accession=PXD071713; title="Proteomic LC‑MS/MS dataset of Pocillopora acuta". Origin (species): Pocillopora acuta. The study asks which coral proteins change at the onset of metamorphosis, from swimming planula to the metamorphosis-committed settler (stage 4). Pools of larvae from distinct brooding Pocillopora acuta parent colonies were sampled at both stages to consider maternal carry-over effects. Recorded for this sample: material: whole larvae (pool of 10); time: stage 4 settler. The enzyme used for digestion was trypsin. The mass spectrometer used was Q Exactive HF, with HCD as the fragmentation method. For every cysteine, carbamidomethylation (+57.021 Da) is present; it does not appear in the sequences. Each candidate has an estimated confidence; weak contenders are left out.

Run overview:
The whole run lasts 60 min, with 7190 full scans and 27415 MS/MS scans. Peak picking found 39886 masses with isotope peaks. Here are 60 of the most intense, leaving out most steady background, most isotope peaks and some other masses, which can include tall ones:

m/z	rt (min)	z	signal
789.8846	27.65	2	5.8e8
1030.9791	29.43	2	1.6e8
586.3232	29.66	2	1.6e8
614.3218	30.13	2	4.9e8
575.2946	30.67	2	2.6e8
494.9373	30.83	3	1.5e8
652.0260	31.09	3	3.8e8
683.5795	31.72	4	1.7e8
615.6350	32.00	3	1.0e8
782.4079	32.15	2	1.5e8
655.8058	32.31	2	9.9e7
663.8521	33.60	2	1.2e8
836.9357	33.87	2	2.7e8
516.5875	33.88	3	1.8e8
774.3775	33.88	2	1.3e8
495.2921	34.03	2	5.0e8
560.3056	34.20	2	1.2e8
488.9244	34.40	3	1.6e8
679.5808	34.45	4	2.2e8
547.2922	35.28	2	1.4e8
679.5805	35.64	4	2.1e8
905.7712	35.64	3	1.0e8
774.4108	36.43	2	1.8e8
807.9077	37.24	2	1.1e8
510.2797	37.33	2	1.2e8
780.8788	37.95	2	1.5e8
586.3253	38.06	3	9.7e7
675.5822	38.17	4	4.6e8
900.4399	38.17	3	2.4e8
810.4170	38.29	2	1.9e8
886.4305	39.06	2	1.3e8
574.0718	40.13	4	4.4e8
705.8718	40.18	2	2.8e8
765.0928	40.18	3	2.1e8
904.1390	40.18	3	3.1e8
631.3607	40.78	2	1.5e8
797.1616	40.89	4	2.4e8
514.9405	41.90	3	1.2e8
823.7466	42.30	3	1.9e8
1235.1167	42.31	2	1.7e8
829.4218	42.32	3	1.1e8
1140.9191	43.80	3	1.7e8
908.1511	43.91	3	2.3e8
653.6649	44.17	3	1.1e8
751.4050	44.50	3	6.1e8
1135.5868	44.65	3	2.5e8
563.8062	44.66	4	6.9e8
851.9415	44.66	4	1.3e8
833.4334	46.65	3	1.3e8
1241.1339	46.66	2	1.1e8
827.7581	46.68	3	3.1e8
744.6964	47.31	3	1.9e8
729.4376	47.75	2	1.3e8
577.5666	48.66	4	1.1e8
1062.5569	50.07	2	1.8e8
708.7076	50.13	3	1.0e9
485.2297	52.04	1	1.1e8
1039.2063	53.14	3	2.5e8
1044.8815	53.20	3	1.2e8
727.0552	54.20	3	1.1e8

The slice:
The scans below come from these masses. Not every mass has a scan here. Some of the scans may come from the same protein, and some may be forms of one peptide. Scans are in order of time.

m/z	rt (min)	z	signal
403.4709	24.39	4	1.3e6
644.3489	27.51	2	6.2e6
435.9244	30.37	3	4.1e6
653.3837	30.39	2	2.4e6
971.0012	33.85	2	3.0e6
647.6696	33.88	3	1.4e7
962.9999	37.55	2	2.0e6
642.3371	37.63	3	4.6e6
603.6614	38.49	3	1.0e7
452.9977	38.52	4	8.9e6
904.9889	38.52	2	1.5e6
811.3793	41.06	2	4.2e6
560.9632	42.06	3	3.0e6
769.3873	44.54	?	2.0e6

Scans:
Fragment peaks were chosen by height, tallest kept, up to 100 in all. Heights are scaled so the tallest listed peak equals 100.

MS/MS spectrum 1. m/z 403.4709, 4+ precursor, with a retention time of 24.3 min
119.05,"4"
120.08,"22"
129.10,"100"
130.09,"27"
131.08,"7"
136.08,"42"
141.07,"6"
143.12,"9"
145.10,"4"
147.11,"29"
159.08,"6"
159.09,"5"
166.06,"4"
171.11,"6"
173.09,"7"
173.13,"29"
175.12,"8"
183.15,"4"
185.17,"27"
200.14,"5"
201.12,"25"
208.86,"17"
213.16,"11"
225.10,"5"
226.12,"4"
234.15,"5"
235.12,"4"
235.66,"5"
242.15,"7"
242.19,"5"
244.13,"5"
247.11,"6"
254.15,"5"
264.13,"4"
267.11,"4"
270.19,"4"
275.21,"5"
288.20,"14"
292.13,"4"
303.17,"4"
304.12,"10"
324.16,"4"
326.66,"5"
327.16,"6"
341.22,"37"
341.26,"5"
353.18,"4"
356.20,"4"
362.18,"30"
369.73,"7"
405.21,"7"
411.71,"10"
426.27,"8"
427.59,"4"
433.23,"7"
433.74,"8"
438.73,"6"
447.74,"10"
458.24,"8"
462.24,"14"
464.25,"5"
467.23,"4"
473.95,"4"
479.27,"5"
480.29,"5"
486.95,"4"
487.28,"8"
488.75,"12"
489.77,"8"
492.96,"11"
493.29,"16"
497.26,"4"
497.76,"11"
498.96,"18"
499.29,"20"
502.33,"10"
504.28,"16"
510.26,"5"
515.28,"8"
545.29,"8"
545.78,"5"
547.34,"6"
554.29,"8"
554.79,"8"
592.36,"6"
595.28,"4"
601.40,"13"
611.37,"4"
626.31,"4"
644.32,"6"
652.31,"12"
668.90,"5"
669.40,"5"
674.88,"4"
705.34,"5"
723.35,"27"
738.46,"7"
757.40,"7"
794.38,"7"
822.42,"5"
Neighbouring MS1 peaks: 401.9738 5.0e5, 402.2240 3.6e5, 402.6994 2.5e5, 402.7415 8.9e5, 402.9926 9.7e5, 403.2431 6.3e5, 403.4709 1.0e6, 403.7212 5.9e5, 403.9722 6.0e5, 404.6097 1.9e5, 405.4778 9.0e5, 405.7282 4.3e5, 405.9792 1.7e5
Potential peptides:
* VIQYLATVAGHSHSK, 99%
Source protein: Myosin motor domain-containing protein (pdam_00005731, A0A3M6UZZ8, Pocillopora damicornis)
Annotated peaks:
129.10 → y1-H2O
130.09 → y1-NH3
136.08 → imm Y
147.11 → y1
185.17 → a2
213.16 → b2
234.15 → y2
326.66 → y6²⁺
341.22 → b3
353.18 → y7-H2O²⁺
362.18 → y7²⁺
405.21 → internal IQY
411.71 → y8²⁺
458.24 → y4
462.24 → y9²⁺
488.75 → y10-H2O²⁺
497.76 → y10²⁺
504.28 → b4
545.29 → y11-H2O²⁺
545.78 → y11-NH3²⁺
554.29 → y11²⁺
554.79 → y11²⁺+i
652.31 → y6
705.34 → y7-H2O
723.35 → y7
822.42 → y8

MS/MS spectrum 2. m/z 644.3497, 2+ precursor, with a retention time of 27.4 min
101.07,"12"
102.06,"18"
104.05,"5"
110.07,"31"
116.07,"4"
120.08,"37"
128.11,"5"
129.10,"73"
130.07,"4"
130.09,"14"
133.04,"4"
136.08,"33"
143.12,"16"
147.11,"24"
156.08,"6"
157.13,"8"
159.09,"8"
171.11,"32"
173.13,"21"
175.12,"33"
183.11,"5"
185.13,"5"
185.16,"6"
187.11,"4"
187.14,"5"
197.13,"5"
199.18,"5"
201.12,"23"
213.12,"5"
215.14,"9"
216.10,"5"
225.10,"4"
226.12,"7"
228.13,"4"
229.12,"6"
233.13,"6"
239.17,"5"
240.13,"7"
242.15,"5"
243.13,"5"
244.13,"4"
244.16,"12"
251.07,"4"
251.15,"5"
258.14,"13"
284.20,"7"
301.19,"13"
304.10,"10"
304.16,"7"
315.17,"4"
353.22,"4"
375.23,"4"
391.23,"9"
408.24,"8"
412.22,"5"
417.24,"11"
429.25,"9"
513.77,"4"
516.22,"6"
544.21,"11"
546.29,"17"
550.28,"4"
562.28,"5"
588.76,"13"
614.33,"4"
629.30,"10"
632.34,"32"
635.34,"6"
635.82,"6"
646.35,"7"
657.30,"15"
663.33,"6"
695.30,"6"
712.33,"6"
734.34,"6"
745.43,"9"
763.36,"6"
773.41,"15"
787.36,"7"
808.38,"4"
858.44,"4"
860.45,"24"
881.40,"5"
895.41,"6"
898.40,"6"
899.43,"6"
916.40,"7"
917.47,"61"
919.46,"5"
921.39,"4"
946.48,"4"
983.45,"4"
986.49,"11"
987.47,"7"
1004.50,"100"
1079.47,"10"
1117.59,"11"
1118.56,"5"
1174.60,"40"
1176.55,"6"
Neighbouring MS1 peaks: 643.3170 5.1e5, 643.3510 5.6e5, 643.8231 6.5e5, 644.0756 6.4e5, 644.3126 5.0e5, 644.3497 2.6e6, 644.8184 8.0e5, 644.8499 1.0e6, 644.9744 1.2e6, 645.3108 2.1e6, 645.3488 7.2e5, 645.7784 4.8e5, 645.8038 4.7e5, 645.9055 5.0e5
Potential peptides:
* IGLSGSQVELER, 99%
Source protein: Myosin motor domain-containing protein (pdam_00005731, A0A3M6UZZ8, Pocillopora damicornis)
Annotated peaks:
101.07 → imm Q
102.06 → imm E
143.12 → a2
171.11 → b2
175.12 → y1
240.13 → internal GLS-H2O
258.14 → internal GLS
284.20 → b3
304.16 → y2
315.17 → internal SQV
353.22 → b4-H2O
417.24 → y3
546.29 → y4
635.34 → precursor-H2O²⁺
773.41 → y6
860.45 → y7
917.47 → y8
986.49 → y9-H2O
987.47 → y9-NH3
1004.50 → y9
1117.59 → y10
1174.60 → y11

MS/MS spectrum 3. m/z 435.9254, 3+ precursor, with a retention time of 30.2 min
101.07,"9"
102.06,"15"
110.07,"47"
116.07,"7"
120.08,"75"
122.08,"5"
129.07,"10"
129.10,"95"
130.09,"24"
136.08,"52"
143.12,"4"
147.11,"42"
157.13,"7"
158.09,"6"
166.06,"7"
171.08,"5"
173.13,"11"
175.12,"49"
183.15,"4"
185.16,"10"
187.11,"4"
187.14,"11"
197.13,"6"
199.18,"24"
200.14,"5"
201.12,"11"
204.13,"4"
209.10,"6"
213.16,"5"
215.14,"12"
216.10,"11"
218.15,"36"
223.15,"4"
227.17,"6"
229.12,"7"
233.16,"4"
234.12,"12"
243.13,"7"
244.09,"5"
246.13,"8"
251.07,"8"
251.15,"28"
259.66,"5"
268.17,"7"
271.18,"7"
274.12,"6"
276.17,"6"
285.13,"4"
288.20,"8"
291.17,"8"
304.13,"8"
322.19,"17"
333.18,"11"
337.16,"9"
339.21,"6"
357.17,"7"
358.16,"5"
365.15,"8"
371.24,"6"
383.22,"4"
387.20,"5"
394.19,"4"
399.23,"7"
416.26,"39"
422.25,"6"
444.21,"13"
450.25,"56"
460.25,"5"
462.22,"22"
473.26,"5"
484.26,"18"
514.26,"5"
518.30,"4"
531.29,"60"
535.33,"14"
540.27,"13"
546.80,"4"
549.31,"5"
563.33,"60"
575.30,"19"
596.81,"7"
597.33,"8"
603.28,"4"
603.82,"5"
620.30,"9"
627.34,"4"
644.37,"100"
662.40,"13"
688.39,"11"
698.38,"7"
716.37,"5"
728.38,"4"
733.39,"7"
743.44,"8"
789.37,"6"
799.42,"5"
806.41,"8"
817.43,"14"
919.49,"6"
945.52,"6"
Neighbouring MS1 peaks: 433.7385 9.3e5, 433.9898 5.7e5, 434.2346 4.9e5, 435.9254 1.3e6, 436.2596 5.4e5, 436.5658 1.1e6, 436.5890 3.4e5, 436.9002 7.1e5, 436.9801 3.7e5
Potential peptides:
* IHAQLVLDQLR, 99%
Source protein: Myosin motor domain-containing protein (pdam_00005731, A0A3M6UZZ8, Pocillopora damicornis)
Annotated peaks:
101.07 → imm Q
110.07 → imm H
158.09 → y1-NH3
175.12 → y1
223.15 → a2
251.15 → b2
271.18 → y2-NH3
288.20 → y2
322.19 → b3
337.16 → internal HAQ
357.17 → internal LDQ
399.23 → y3-NH3
416.26 → y3
422.25 → a4
450.25 → b4
514.26 → y4-NH3
531.29 → y4
535.33 → a5
563.33 → b5
627.34 → y5-NH3
644.37 → y5
662.40 → b6
743.44 → y6

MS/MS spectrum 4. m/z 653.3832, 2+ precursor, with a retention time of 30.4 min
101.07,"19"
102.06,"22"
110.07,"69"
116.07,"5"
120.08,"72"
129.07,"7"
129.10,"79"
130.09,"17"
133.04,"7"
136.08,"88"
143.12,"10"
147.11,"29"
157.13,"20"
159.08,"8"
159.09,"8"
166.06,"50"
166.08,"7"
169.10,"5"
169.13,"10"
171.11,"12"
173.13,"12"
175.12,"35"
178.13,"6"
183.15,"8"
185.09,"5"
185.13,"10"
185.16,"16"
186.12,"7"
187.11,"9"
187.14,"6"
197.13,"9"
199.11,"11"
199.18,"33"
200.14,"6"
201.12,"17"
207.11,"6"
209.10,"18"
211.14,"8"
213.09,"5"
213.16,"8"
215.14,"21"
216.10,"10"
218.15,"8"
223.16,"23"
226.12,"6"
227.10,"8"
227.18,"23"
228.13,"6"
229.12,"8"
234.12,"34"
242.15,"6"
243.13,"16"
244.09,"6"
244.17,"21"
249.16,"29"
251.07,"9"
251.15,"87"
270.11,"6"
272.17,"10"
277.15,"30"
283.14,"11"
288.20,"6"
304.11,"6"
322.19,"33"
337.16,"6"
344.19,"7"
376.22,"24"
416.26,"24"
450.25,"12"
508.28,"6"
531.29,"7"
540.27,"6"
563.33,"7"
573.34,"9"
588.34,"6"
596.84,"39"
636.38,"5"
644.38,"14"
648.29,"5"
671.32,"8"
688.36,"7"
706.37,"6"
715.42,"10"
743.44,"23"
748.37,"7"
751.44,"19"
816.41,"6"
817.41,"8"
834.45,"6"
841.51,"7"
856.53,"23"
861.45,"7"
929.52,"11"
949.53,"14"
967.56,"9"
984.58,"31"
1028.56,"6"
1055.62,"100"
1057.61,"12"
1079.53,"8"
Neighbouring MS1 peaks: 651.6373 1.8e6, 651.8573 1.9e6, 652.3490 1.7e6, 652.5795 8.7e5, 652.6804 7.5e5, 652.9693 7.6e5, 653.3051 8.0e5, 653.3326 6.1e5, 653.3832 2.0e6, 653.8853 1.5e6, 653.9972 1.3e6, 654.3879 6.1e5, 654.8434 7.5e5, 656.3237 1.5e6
The same neutral mass as scan 3, at another charge and at about the same time. Shared peaks include scan 3's b4, b5, y1, y2, y3, y4, y5 and y6.
Potential peptides:
* IHAQLVLDQLR, 99%
Source protein: Myosin motor domain-containing protein (pdam_00005731, A0A3M6UZZ8, Pocillopora damicornis)
Annotated peaks:
101.07 → imm Q
110.07 → imm H
175.12 → y1
223.16 → a2
251.15 → b2
288.20 → y2
322.19 → b3
337.16 → internal HAQ
416.26 → y3
450.25 → b4
531.29 → y4
563.33 → b5
588.34 → y10-NH3²⁺
596.84 → y10²⁺
644.38 → y5
743.44 → y6
856.53 → y7
967.56 → y8-NH3
984.58 → y8
1055.62 → y9

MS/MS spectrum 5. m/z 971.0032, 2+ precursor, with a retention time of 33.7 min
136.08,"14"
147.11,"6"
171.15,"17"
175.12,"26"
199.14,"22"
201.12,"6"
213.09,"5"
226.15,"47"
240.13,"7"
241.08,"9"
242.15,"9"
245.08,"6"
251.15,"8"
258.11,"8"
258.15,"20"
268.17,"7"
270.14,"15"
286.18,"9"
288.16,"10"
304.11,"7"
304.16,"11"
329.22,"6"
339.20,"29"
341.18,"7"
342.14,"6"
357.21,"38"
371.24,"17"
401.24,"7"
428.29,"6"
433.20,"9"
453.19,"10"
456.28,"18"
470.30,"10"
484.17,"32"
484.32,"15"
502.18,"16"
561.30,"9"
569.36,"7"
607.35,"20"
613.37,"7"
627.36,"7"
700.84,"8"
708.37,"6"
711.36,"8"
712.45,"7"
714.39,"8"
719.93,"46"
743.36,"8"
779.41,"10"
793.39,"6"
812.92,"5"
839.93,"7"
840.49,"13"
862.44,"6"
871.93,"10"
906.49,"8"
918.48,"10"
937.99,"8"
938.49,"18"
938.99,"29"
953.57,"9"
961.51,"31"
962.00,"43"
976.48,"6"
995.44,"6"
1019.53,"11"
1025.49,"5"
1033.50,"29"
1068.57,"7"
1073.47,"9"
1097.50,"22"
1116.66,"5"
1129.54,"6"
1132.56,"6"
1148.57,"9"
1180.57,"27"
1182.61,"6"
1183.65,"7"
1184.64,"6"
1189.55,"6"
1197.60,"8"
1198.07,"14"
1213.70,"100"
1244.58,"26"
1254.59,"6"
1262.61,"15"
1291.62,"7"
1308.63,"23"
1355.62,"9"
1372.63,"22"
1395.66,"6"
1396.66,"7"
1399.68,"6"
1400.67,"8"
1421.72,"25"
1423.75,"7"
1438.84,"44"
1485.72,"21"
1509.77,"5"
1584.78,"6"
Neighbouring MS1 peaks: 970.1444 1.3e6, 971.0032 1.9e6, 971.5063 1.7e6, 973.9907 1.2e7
Potential peptides:
* VVSAVLQFGNM(ox)AFKEER, 90%
Source protein: Myosin motor domain-containing protein (pdam_00005731, A0A3M6UZZ8, Pocillopora damicornis)
Annotated peaks:
171.15 → a2
175.12 → y1
199.14 → b2
240.13 → internal VSA-H2O
258.15 → internal VSA
268.17 → b3-H2O
286.18 → b3
304.16 → y2
329.22 → a4
339.20 → b4-H2O
357.21 → b4
428.29 → a5
433.20 → y3
456.28 → b5
561.30 → y4
569.36 → b6
708.37 → y5
711.36 → y12-CH4SO²⁺
743.36 → y12²⁺
779.41 → y6
839.93 → y15-CH4SO²⁺
862.44 → y7-CH4SO
871.93 → y15²⁺
938.99 → precursor-CH4SO²⁺
962.00 → precursor-H2O²⁺
976.48 → y8-CH4SO
1033.50 → y9-CH4SO
1097.50 → y9
1180.57 → y10-CH4SO
1244.58 → y10
1308.63 → y11-CH4SO
1355.62 → y11-NH3
1372.63 → y11
1421.72 → y12-CH4SO
1485.72 → y12
1584.78 → y13

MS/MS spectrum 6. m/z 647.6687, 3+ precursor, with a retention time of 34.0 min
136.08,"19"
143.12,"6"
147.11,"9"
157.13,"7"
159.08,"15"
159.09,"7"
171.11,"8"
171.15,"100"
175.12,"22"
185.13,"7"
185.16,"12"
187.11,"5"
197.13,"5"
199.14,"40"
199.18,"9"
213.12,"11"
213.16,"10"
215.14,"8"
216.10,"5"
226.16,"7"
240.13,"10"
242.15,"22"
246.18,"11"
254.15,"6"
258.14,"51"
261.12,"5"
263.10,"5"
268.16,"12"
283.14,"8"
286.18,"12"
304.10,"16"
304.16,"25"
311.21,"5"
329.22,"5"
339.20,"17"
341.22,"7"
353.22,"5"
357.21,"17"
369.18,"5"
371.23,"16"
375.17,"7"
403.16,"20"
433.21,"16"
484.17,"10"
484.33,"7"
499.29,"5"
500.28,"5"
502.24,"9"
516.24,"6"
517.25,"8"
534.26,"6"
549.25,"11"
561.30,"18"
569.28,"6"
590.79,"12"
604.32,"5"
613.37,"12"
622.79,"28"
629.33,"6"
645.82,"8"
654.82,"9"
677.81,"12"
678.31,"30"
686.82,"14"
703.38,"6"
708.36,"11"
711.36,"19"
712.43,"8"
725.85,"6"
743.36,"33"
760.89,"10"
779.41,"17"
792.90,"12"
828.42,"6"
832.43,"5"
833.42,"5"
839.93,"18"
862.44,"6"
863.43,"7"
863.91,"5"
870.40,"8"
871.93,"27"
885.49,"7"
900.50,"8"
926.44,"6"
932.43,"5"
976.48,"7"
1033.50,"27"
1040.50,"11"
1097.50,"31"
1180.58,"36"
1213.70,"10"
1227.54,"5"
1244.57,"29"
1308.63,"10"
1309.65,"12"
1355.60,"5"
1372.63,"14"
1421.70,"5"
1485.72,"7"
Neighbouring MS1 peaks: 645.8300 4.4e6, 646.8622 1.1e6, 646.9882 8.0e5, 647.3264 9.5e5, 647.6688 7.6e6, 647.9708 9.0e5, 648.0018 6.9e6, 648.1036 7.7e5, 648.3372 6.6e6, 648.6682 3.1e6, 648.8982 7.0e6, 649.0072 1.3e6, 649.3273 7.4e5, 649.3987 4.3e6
The same neutral mass as scan 5, at another charge and at about the same time. Recurring here: that scan's y5, y6, y9, y10, y11, y12, y12²⁺ and y15²⁺.
Potential peptides:
* VVSAVLQFGNM(ox)AFKEER, 99%
Source protein: Myosin motor domain-containing protein (pdam_00005731, A0A3M6UZZ8, Pocillopora damicornis)
Annotated peaks:
143.12 → internal AV-CO
159.08 → internal SA
171.11 → internal AV
171.15 → a2
175.12 → y1
185.16 → internal VL-CO
187.11 → internal VS
199.14 → b2
213.16 → internal VL
240.13 → internal KE-H2O
242.15 → internal LQ
258.14 → internal KE
268.16 → b3-H2O
286.18 → b3
304.16 → y2
329.22 → a4
339.20 → b4-H2O
341.22 → internal VLQ
357.21 → b4
433.21 → y3
517.25 → y9-CH4SO²⁺
534.26 → internal FKEE
549.25 → y9²⁺
561.30 → y4
590.79 → y10-CH4SO²⁺
622.79 → y10²⁺
654.82 → y11-CH4SO²⁺
677.81 → y11-H2O²⁺
678.31 → y11-NH3²⁺
686.82 → y11²⁺
708.36 → y5
711.36 → y12-CH4SO²⁺
743.36 → y12²⁺
760.89 → y13-CH4SO²⁺
779.41 → y6
792.90 → y13²⁺
828.42 → y14²⁺
839.93 → y15-CH4SO²⁺
862.44 → y7-CH4SO
871.93 → y15²⁺
926.44 → y7
976.48 → y8-CH4SO
1033.50 → y9-CH4SO
1097.50 → y9
1180.58 → y10-CH4SO
1227.54 → y10-NH3
1244.57 → y10
1308.63 → y11-CH4SO
1355.60 → y11-NH3
1372.63 → y11
1485.72 → y12
Probably co-isolated: QEEDPKPYLQVELPVR [z=3] - y4 484.33, y5 613.37, y6 712.43, y10 1213.70

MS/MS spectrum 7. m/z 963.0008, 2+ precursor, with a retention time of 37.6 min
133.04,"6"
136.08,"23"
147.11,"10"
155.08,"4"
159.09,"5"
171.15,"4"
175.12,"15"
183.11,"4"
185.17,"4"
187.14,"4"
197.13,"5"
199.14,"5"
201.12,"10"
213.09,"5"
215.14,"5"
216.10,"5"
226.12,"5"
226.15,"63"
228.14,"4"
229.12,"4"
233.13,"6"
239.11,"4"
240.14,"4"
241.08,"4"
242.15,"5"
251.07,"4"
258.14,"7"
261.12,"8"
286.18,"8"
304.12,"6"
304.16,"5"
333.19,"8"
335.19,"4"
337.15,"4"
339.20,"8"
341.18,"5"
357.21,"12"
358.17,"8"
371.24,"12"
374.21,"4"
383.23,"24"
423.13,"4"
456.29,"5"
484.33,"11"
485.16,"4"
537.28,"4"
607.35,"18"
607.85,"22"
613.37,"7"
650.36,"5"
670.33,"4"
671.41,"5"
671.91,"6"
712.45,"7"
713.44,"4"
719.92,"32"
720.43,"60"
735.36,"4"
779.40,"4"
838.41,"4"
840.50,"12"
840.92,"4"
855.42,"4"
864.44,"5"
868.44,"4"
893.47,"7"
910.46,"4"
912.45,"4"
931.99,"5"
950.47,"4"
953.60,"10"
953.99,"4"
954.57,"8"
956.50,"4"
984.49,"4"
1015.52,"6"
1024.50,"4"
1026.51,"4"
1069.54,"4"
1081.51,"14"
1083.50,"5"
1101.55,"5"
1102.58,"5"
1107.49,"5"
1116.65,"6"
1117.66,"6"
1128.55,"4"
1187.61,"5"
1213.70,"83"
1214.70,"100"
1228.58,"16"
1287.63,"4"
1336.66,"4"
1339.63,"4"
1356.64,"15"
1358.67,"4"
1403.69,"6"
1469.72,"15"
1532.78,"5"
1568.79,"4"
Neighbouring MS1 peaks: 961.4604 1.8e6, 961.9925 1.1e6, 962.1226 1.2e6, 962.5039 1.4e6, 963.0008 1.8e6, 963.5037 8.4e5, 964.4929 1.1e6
Relative to scan 6, this peptide measures about 16.00 Da lighter. Shared peaks include scan 6's b2, b3, b4, y1, y2 and y6. Shifted by that mass: scan 6's y7 to 910.46, y9 to 1081.51, y10 to 1228.58, y11 to 1356.64, y12 to 1469.72.
Potential peptides:
* VVSAVLQFGNMAFKEER, 99%
Source protein: Myosin motor domain-containing protein (pdam_00005731, A0A3M6UZZ8, Pocillopora damicornis)
Annotated peaks:
171.15 → a2
175.12 → y1
199.14 → b2
286.18 → b3
304.16 → y2
339.20 → b4-H2O
357.21 → b4
456.29 → b5
735.36 → y12²⁺
779.40 → y6
855.42 → y15-NH3²⁺
910.46 → y7
953.99 → precursor-H2O²⁺
1024.50 → y8
1081.51 → y9
1228.58 → y10
1339.63 → y11-NH3
1356.64 → y11
1469.72 → y12
1568.79 → y13

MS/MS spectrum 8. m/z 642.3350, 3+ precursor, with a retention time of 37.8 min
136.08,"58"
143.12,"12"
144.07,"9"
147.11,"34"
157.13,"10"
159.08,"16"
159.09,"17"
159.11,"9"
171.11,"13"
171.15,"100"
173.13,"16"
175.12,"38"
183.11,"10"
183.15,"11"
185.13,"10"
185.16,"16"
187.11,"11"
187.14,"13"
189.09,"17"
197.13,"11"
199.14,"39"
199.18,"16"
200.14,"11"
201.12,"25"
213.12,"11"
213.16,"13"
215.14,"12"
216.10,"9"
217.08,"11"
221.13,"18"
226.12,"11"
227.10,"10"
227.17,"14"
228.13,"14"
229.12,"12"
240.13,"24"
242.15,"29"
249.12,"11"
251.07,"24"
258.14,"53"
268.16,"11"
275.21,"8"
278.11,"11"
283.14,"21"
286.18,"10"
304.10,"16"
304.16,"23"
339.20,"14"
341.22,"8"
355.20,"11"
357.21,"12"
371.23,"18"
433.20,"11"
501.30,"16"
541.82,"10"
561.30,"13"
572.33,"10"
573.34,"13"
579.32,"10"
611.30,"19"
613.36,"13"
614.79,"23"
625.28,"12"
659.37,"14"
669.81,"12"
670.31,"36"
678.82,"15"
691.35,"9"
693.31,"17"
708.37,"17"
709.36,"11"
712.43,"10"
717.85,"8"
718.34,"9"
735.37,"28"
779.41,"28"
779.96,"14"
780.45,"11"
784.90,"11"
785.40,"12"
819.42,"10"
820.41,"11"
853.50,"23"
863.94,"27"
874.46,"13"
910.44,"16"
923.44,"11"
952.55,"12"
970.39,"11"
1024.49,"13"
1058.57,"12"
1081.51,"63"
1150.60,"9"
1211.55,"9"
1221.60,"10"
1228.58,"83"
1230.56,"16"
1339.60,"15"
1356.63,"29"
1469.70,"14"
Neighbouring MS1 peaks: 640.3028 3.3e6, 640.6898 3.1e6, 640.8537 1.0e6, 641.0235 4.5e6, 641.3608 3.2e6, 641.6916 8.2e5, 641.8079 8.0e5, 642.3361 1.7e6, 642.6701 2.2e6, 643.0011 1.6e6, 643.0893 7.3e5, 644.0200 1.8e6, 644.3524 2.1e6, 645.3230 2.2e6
Same neutral mass as scan 7, at another charge and at about the same time. The peaks in common include that scan's y6, y7, y8, y9, y10, y11, y12 and y12²⁺.
Potential peptides:
* VVSAVLQFGNMAFKEER, 99%
Source protein: Myosin motor domain-containing protein (pdam_00005731, A0A3M6UZZ8, Pocillopora damicornis)
Annotated peaks:
143.12 → internal AV-CO
159.08 → internal SA
159.11 → internal VS-CO
171.11 → internal AV
171.15 → a2
175.12 → y1
185.16 → internal VL-CO
187.11 → internal VS
199.14 → b2
213.16 → internal VL
240.13 → internal KE-H2O
242.15 → internal LQ
258.14 → internal KE
268.16 → b3-H2O
286.18 → b3
304.16 → y2
339.20 → b4-H2O
341.22 → internal VLQ
357.21 → b4
371.23 → internal SAVL
433.20 → y3
561.30 → y4
614.79 → y10²⁺
669.81 → y11-H2O²⁺
670.31 → y11-NH3²⁺
678.82 → y11²⁺
691.35 → y5-NH3
708.37 → y5
735.37 → y12²⁺
779.41 → y6
784.90 → y13²⁺
785.40 → y13²⁺+i
820.41 → y14²⁺
863.94 → y15²⁺
910.44 → y7
1024.49 → y8
1081.51 → y9
1211.55 → y10-NH3
1228.58 → y10
1339.60 → y11-NH3
1356.63 → y11
1469.70 → y12

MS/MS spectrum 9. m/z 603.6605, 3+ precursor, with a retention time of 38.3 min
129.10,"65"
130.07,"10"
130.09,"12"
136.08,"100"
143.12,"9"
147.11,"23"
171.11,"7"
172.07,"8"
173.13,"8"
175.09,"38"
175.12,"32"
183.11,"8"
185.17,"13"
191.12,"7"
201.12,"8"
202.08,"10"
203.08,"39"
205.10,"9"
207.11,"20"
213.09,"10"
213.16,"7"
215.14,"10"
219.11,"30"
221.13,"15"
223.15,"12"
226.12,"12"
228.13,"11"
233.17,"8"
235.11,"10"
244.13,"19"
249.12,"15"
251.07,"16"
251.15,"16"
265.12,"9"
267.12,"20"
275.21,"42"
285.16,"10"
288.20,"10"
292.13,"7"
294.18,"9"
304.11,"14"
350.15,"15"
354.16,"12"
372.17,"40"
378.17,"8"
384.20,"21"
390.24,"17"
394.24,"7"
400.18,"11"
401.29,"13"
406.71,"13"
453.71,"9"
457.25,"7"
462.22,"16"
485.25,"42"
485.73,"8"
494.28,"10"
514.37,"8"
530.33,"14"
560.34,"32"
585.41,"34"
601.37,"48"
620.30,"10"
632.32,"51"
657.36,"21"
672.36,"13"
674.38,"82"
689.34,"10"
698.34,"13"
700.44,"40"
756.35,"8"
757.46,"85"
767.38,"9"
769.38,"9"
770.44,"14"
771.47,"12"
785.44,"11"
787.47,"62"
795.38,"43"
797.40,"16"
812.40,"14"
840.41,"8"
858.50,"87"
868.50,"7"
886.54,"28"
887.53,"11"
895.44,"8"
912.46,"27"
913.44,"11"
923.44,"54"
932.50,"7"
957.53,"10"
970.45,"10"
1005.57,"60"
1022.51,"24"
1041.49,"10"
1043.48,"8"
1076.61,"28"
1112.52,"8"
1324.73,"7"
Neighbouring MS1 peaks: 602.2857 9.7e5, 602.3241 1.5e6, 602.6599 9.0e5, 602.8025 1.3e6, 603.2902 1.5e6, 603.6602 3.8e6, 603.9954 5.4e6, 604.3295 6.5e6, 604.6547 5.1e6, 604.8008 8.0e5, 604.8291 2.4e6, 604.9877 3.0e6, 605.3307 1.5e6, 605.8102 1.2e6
Potential peptides:
* SFHIFYQVLNGLDKK, 99%
Source protein: Myosin motor domain-containing protein (pdam_00005731, A0A3M6UZZ8, Pocillopora damicornis)
Annotated peaks:
129.10 → y1-H2O
130.09 → y1-NH3
136.08 → imm Y
147.11 → y1
207.11 → a2
235.11 → b2
275.21 → y2
285.16 → internal LNG
354.16 → b3-H2O
372.17 → b3
390.24 → y3
394.24 → y7²⁺
400.18 → internal NGLD
453.71 → b7-NH3²⁺
457.25 → a4
462.22 → b7²⁺
485.25 → b4
560.34 → y5
632.32 → b5
657.36 → y6-NH3
674.38 → y6
767.38 → a6
770.44 → y7-NH3
787.47 → y7
795.38 → b6
886.54 → y8
923.44 → b7
1022.51 → b8
1324.73 → y11

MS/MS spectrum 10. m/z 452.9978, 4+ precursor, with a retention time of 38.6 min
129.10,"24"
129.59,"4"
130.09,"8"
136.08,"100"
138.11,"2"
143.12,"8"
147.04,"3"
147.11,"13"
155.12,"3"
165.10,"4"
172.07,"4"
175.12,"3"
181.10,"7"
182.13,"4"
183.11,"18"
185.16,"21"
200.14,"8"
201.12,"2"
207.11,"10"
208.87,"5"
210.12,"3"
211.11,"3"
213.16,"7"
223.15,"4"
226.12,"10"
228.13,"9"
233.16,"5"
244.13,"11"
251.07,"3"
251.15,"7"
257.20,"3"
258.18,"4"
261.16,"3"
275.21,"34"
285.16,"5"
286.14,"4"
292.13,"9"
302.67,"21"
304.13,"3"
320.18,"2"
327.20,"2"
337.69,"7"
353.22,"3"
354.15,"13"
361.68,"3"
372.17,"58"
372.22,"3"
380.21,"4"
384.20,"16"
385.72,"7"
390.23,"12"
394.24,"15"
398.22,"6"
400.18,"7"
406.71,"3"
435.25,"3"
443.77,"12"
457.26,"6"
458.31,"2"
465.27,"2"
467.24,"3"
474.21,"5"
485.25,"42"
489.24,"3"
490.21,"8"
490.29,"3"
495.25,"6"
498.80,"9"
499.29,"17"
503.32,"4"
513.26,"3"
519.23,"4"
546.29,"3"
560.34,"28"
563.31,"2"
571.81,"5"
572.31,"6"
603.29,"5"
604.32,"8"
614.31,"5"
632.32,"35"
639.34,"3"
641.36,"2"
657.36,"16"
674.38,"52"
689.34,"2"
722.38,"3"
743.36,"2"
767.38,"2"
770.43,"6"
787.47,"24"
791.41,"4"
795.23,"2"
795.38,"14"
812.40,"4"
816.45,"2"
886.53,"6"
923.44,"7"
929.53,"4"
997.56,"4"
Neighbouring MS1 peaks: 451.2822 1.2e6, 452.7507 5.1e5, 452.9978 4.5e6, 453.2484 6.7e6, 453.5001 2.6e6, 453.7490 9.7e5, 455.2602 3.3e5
Same neutral mass as scan 9, in a different charge state and at about the same time. Shared peaks include that scan's y1, y2, y3, y5, y6, y7, y7²⁺ and y8.
Potential peptides:
* SFHIFYQVLNGLDKK, 99%
Source protein: Myosin motor domain-containing protein (pdam_00005731, A0A3M6UZZ8, Pocillopora damicornis)
Annotated peaks:
129.10 → y1-H2O
129.59 → y2-NH3²⁺
130.09 → y1-NH3
136.08 → imm Y
138.11 → y2²⁺
147.11 → y1
172.07 → internal NG
185.16 → internal VL-CO
200.14 → internal QV-CO
207.11 → a2
213.16 → internal VL
223.15 → internal HI-CO
228.13 → internal QV
233.16 → internal IF-CO
244.13 → internal DK
251.15 → internal HI
257.20 → y2-H2O
258.18 → y2-NH3
261.16 → internal IF
275.21 → y2
285.16 → internal LNG
286.14 → internal GLD
292.13 → internal YQ
337.69 → y6²⁺
354.15 → b3-H2O
372.17 → b3
372.22 → y3-H2O
385.72 → y7-NH3²⁺
390.23 → y3
394.24 → y7²⁺
398.22 → internal FHI
400.18 → internal NGLD
435.25 → y8-NH3²⁺
443.77 → y8²⁺
457.26 → a4
467.24 → b4-H2O
485.25 → b4
498.80 → y9-H2O²⁺
499.29 → y9-NH3²⁺
503.32 → y4
560.34 → y5
604.32 → a5
614.31 → b5-H2O
632.32 → b5
657.36 → y6-NH3
674.38 → y6
770.43 → y7-NH3
787.47 → y7
795.38 → b6
886.53 → y8
923.44 → b7

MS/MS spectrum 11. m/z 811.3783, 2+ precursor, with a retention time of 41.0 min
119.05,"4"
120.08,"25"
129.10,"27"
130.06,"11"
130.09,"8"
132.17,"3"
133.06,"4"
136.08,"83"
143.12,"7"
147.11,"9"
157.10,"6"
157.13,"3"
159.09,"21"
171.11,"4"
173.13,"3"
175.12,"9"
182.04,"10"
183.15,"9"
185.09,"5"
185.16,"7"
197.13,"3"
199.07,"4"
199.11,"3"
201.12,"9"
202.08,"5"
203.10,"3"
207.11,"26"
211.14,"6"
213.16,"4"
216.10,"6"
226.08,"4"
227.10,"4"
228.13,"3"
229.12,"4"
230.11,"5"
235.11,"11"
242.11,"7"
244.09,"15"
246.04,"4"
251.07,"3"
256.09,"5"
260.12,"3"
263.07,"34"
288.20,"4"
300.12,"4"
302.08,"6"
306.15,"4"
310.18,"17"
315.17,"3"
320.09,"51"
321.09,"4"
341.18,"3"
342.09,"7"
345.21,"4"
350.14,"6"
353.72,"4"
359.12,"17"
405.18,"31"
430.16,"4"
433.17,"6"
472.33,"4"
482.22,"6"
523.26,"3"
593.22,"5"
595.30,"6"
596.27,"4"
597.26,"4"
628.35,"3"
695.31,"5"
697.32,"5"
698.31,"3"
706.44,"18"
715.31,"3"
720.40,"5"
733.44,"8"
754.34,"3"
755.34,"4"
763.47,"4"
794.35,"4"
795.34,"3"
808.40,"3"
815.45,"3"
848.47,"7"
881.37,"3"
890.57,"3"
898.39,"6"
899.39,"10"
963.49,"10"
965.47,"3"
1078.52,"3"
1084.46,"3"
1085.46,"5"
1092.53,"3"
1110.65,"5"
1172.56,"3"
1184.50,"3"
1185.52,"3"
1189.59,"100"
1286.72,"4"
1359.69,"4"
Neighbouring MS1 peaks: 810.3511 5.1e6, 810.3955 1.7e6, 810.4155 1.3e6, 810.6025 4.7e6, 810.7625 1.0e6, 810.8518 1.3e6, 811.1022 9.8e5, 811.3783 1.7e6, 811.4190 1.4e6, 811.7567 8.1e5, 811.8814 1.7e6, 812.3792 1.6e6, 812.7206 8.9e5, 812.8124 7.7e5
Potential peptides:
* DM(ox)GIPEDDINALFR, 99%
Source protein: Myosin motor domain-containing protein (pdam_00005731, A0A3M6UZZ8, Pocillopora damicornis)
Annotated peaks:
120.08 → imm F
175.12 → y1
199.07 → b2-CH4SO
256.09 → b3-CH4SO
263.07 → b2
302.08 → b3-H2O
320.09 → b3
405.18 → a4
433.17 → b4
595.30 → y10²⁺
733.44 → y6
848.47 → y7
963.49 → y8
1092.53 → y9
1172.56 → y10-NH3
1189.59 → y10
1359.69 → y12

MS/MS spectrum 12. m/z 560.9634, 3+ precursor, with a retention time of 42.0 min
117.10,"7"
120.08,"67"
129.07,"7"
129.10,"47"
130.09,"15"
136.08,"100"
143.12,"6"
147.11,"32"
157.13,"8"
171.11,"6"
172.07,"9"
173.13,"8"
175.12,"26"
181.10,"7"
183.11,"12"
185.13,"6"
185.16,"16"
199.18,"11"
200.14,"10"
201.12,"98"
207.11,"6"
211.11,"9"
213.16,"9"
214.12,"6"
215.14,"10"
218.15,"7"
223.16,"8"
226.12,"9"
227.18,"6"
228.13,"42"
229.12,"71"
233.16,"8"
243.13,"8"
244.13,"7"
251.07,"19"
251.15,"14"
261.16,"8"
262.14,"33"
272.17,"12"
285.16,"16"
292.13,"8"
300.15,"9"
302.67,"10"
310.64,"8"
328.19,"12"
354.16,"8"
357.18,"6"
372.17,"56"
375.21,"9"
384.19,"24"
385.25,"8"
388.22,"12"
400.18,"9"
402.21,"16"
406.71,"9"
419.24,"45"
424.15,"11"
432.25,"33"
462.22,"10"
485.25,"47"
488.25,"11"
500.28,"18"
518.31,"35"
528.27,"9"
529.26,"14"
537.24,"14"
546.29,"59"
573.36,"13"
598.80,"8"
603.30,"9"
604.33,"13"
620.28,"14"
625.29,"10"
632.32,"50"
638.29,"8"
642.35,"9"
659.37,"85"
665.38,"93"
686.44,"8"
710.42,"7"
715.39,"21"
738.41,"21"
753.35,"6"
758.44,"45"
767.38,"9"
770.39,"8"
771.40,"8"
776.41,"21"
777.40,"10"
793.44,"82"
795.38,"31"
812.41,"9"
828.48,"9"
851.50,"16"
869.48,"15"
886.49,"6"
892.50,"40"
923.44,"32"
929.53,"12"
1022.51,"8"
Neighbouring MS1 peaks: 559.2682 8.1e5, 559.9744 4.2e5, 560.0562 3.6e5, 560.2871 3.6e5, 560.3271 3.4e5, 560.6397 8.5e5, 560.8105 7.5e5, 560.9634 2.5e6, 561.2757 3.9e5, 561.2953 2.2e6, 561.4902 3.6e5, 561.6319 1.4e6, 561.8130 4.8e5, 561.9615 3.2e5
Against scan 9, this peptide measures about 128.09 Da lighter. Recurring here: that scan's b3, b4, b5, b6, b7, b7²⁺, b8 and y1. Shifted by that mass: scan 9's y3 to 262.14 (y2 here), y5 to 432.25 (y4 here), y6 to 546.29 (y5 here), y7 to 659.37 (y6 here), y8 to 758.44 (y7 here).
Potential peptides:
* SFHIFYQVLNGLDK, 99%
Source protein: Myosin motor domain-containing protein (pdam_00005731, A0A3M6UZZ8, Pocillopora damicornis)
Annotated peaks:
120.08 → imm F
129.10 → y1-H2O
130.09 → y1-NH3
136.08 → imm Y
147.11 → y1
207.11 → a2
244.13 → y2-H2O
262.14 → y2
354.16 → b3-H2O
372.17 → b3
400.18 → internal NGLD
432.25 → y4
462.22 → b7²⁺
485.25 → b4
528.27 → y5-H2O
529.26 → y5-NH3
546.29 → y5
604.33 → a5
632.32 → b5
642.35 → y6-NH3
659.37 → y6
758.44 → y7
767.38 → a6
795.38 → b6
869.48 → y8-NH3
923.44 → b7
1022.51 → b8
Probably co-isolated: DIVQFVPFR [z=2] - y1 175.12, b2 229.12, b3 328.19, y3 419.24, y4 518.31, y5 665.38, y6 793.44, y7 892.50

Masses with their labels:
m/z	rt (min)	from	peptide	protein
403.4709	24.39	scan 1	VIQYLATVAGHSHSK	Myosin motor domain-containing protein (A0A3M6UZZ8)
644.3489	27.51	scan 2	IGLSGSQVELER	Myosin motor domain-containing protein (A0A3M6UZZ8)
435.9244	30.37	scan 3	IHAQLVLDQLR	Myosin motor domain-containing protein (A0A3M6UZZ8)
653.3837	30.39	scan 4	IHAQLVLDQLR	Myosin motor domain-containing protein (A0A3M6UZZ8)
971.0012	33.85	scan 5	VVSAVLQFGNM(ox)AFKEER	Myosin motor domain-containing protein (A0A3M6UZZ8)
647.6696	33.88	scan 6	VVSAVLQFGNM(ox)AFKEER	Myosin motor domain-containing protein (A0A3M6UZZ8)
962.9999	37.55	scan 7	VVSAVLQFGNMAFKEER	Myosin motor domain-containing protein (A0A3M6UZZ8)
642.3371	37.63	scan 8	VVSAVLQFGNMAFKEER	Myosin motor domain-containing protein (A0A3M6UZZ8)
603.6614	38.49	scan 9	SFHIFYQVLNGLDKK	Myosin motor domain-containing protein (A0A3M6UZZ8)
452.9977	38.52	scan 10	SFHIFYQVLNGLDKK	Myosin motor domain-containing protein (A0A3M6UZZ8)
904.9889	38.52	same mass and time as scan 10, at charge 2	SFHIFYQVLNGLDKK	Myosin motor domain-containing protein (A0A3M6UZZ8)
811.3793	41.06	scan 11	DM(ox)GIPEDDINALFR	Myosin motor domain-containing protein (A0A3M6UZZ8)
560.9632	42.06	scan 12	SFHIFYQVLNGLDK	Myosin motor domain-containing protein (A0A3M6UZZ8)
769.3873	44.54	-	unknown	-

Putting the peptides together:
- Scans 1, 2, 3, 4, 5, 6, 7, 8, 9, 10, 11 and 12: 7 peptides of Myosin motor domain-containing protein (pdam_00005731, A0A3M6UZZ8, Pocillopora damicornis). These scans cover residues 184-198, 217-228, 292-306, 347-377 and 694-704 of its 1976 residues.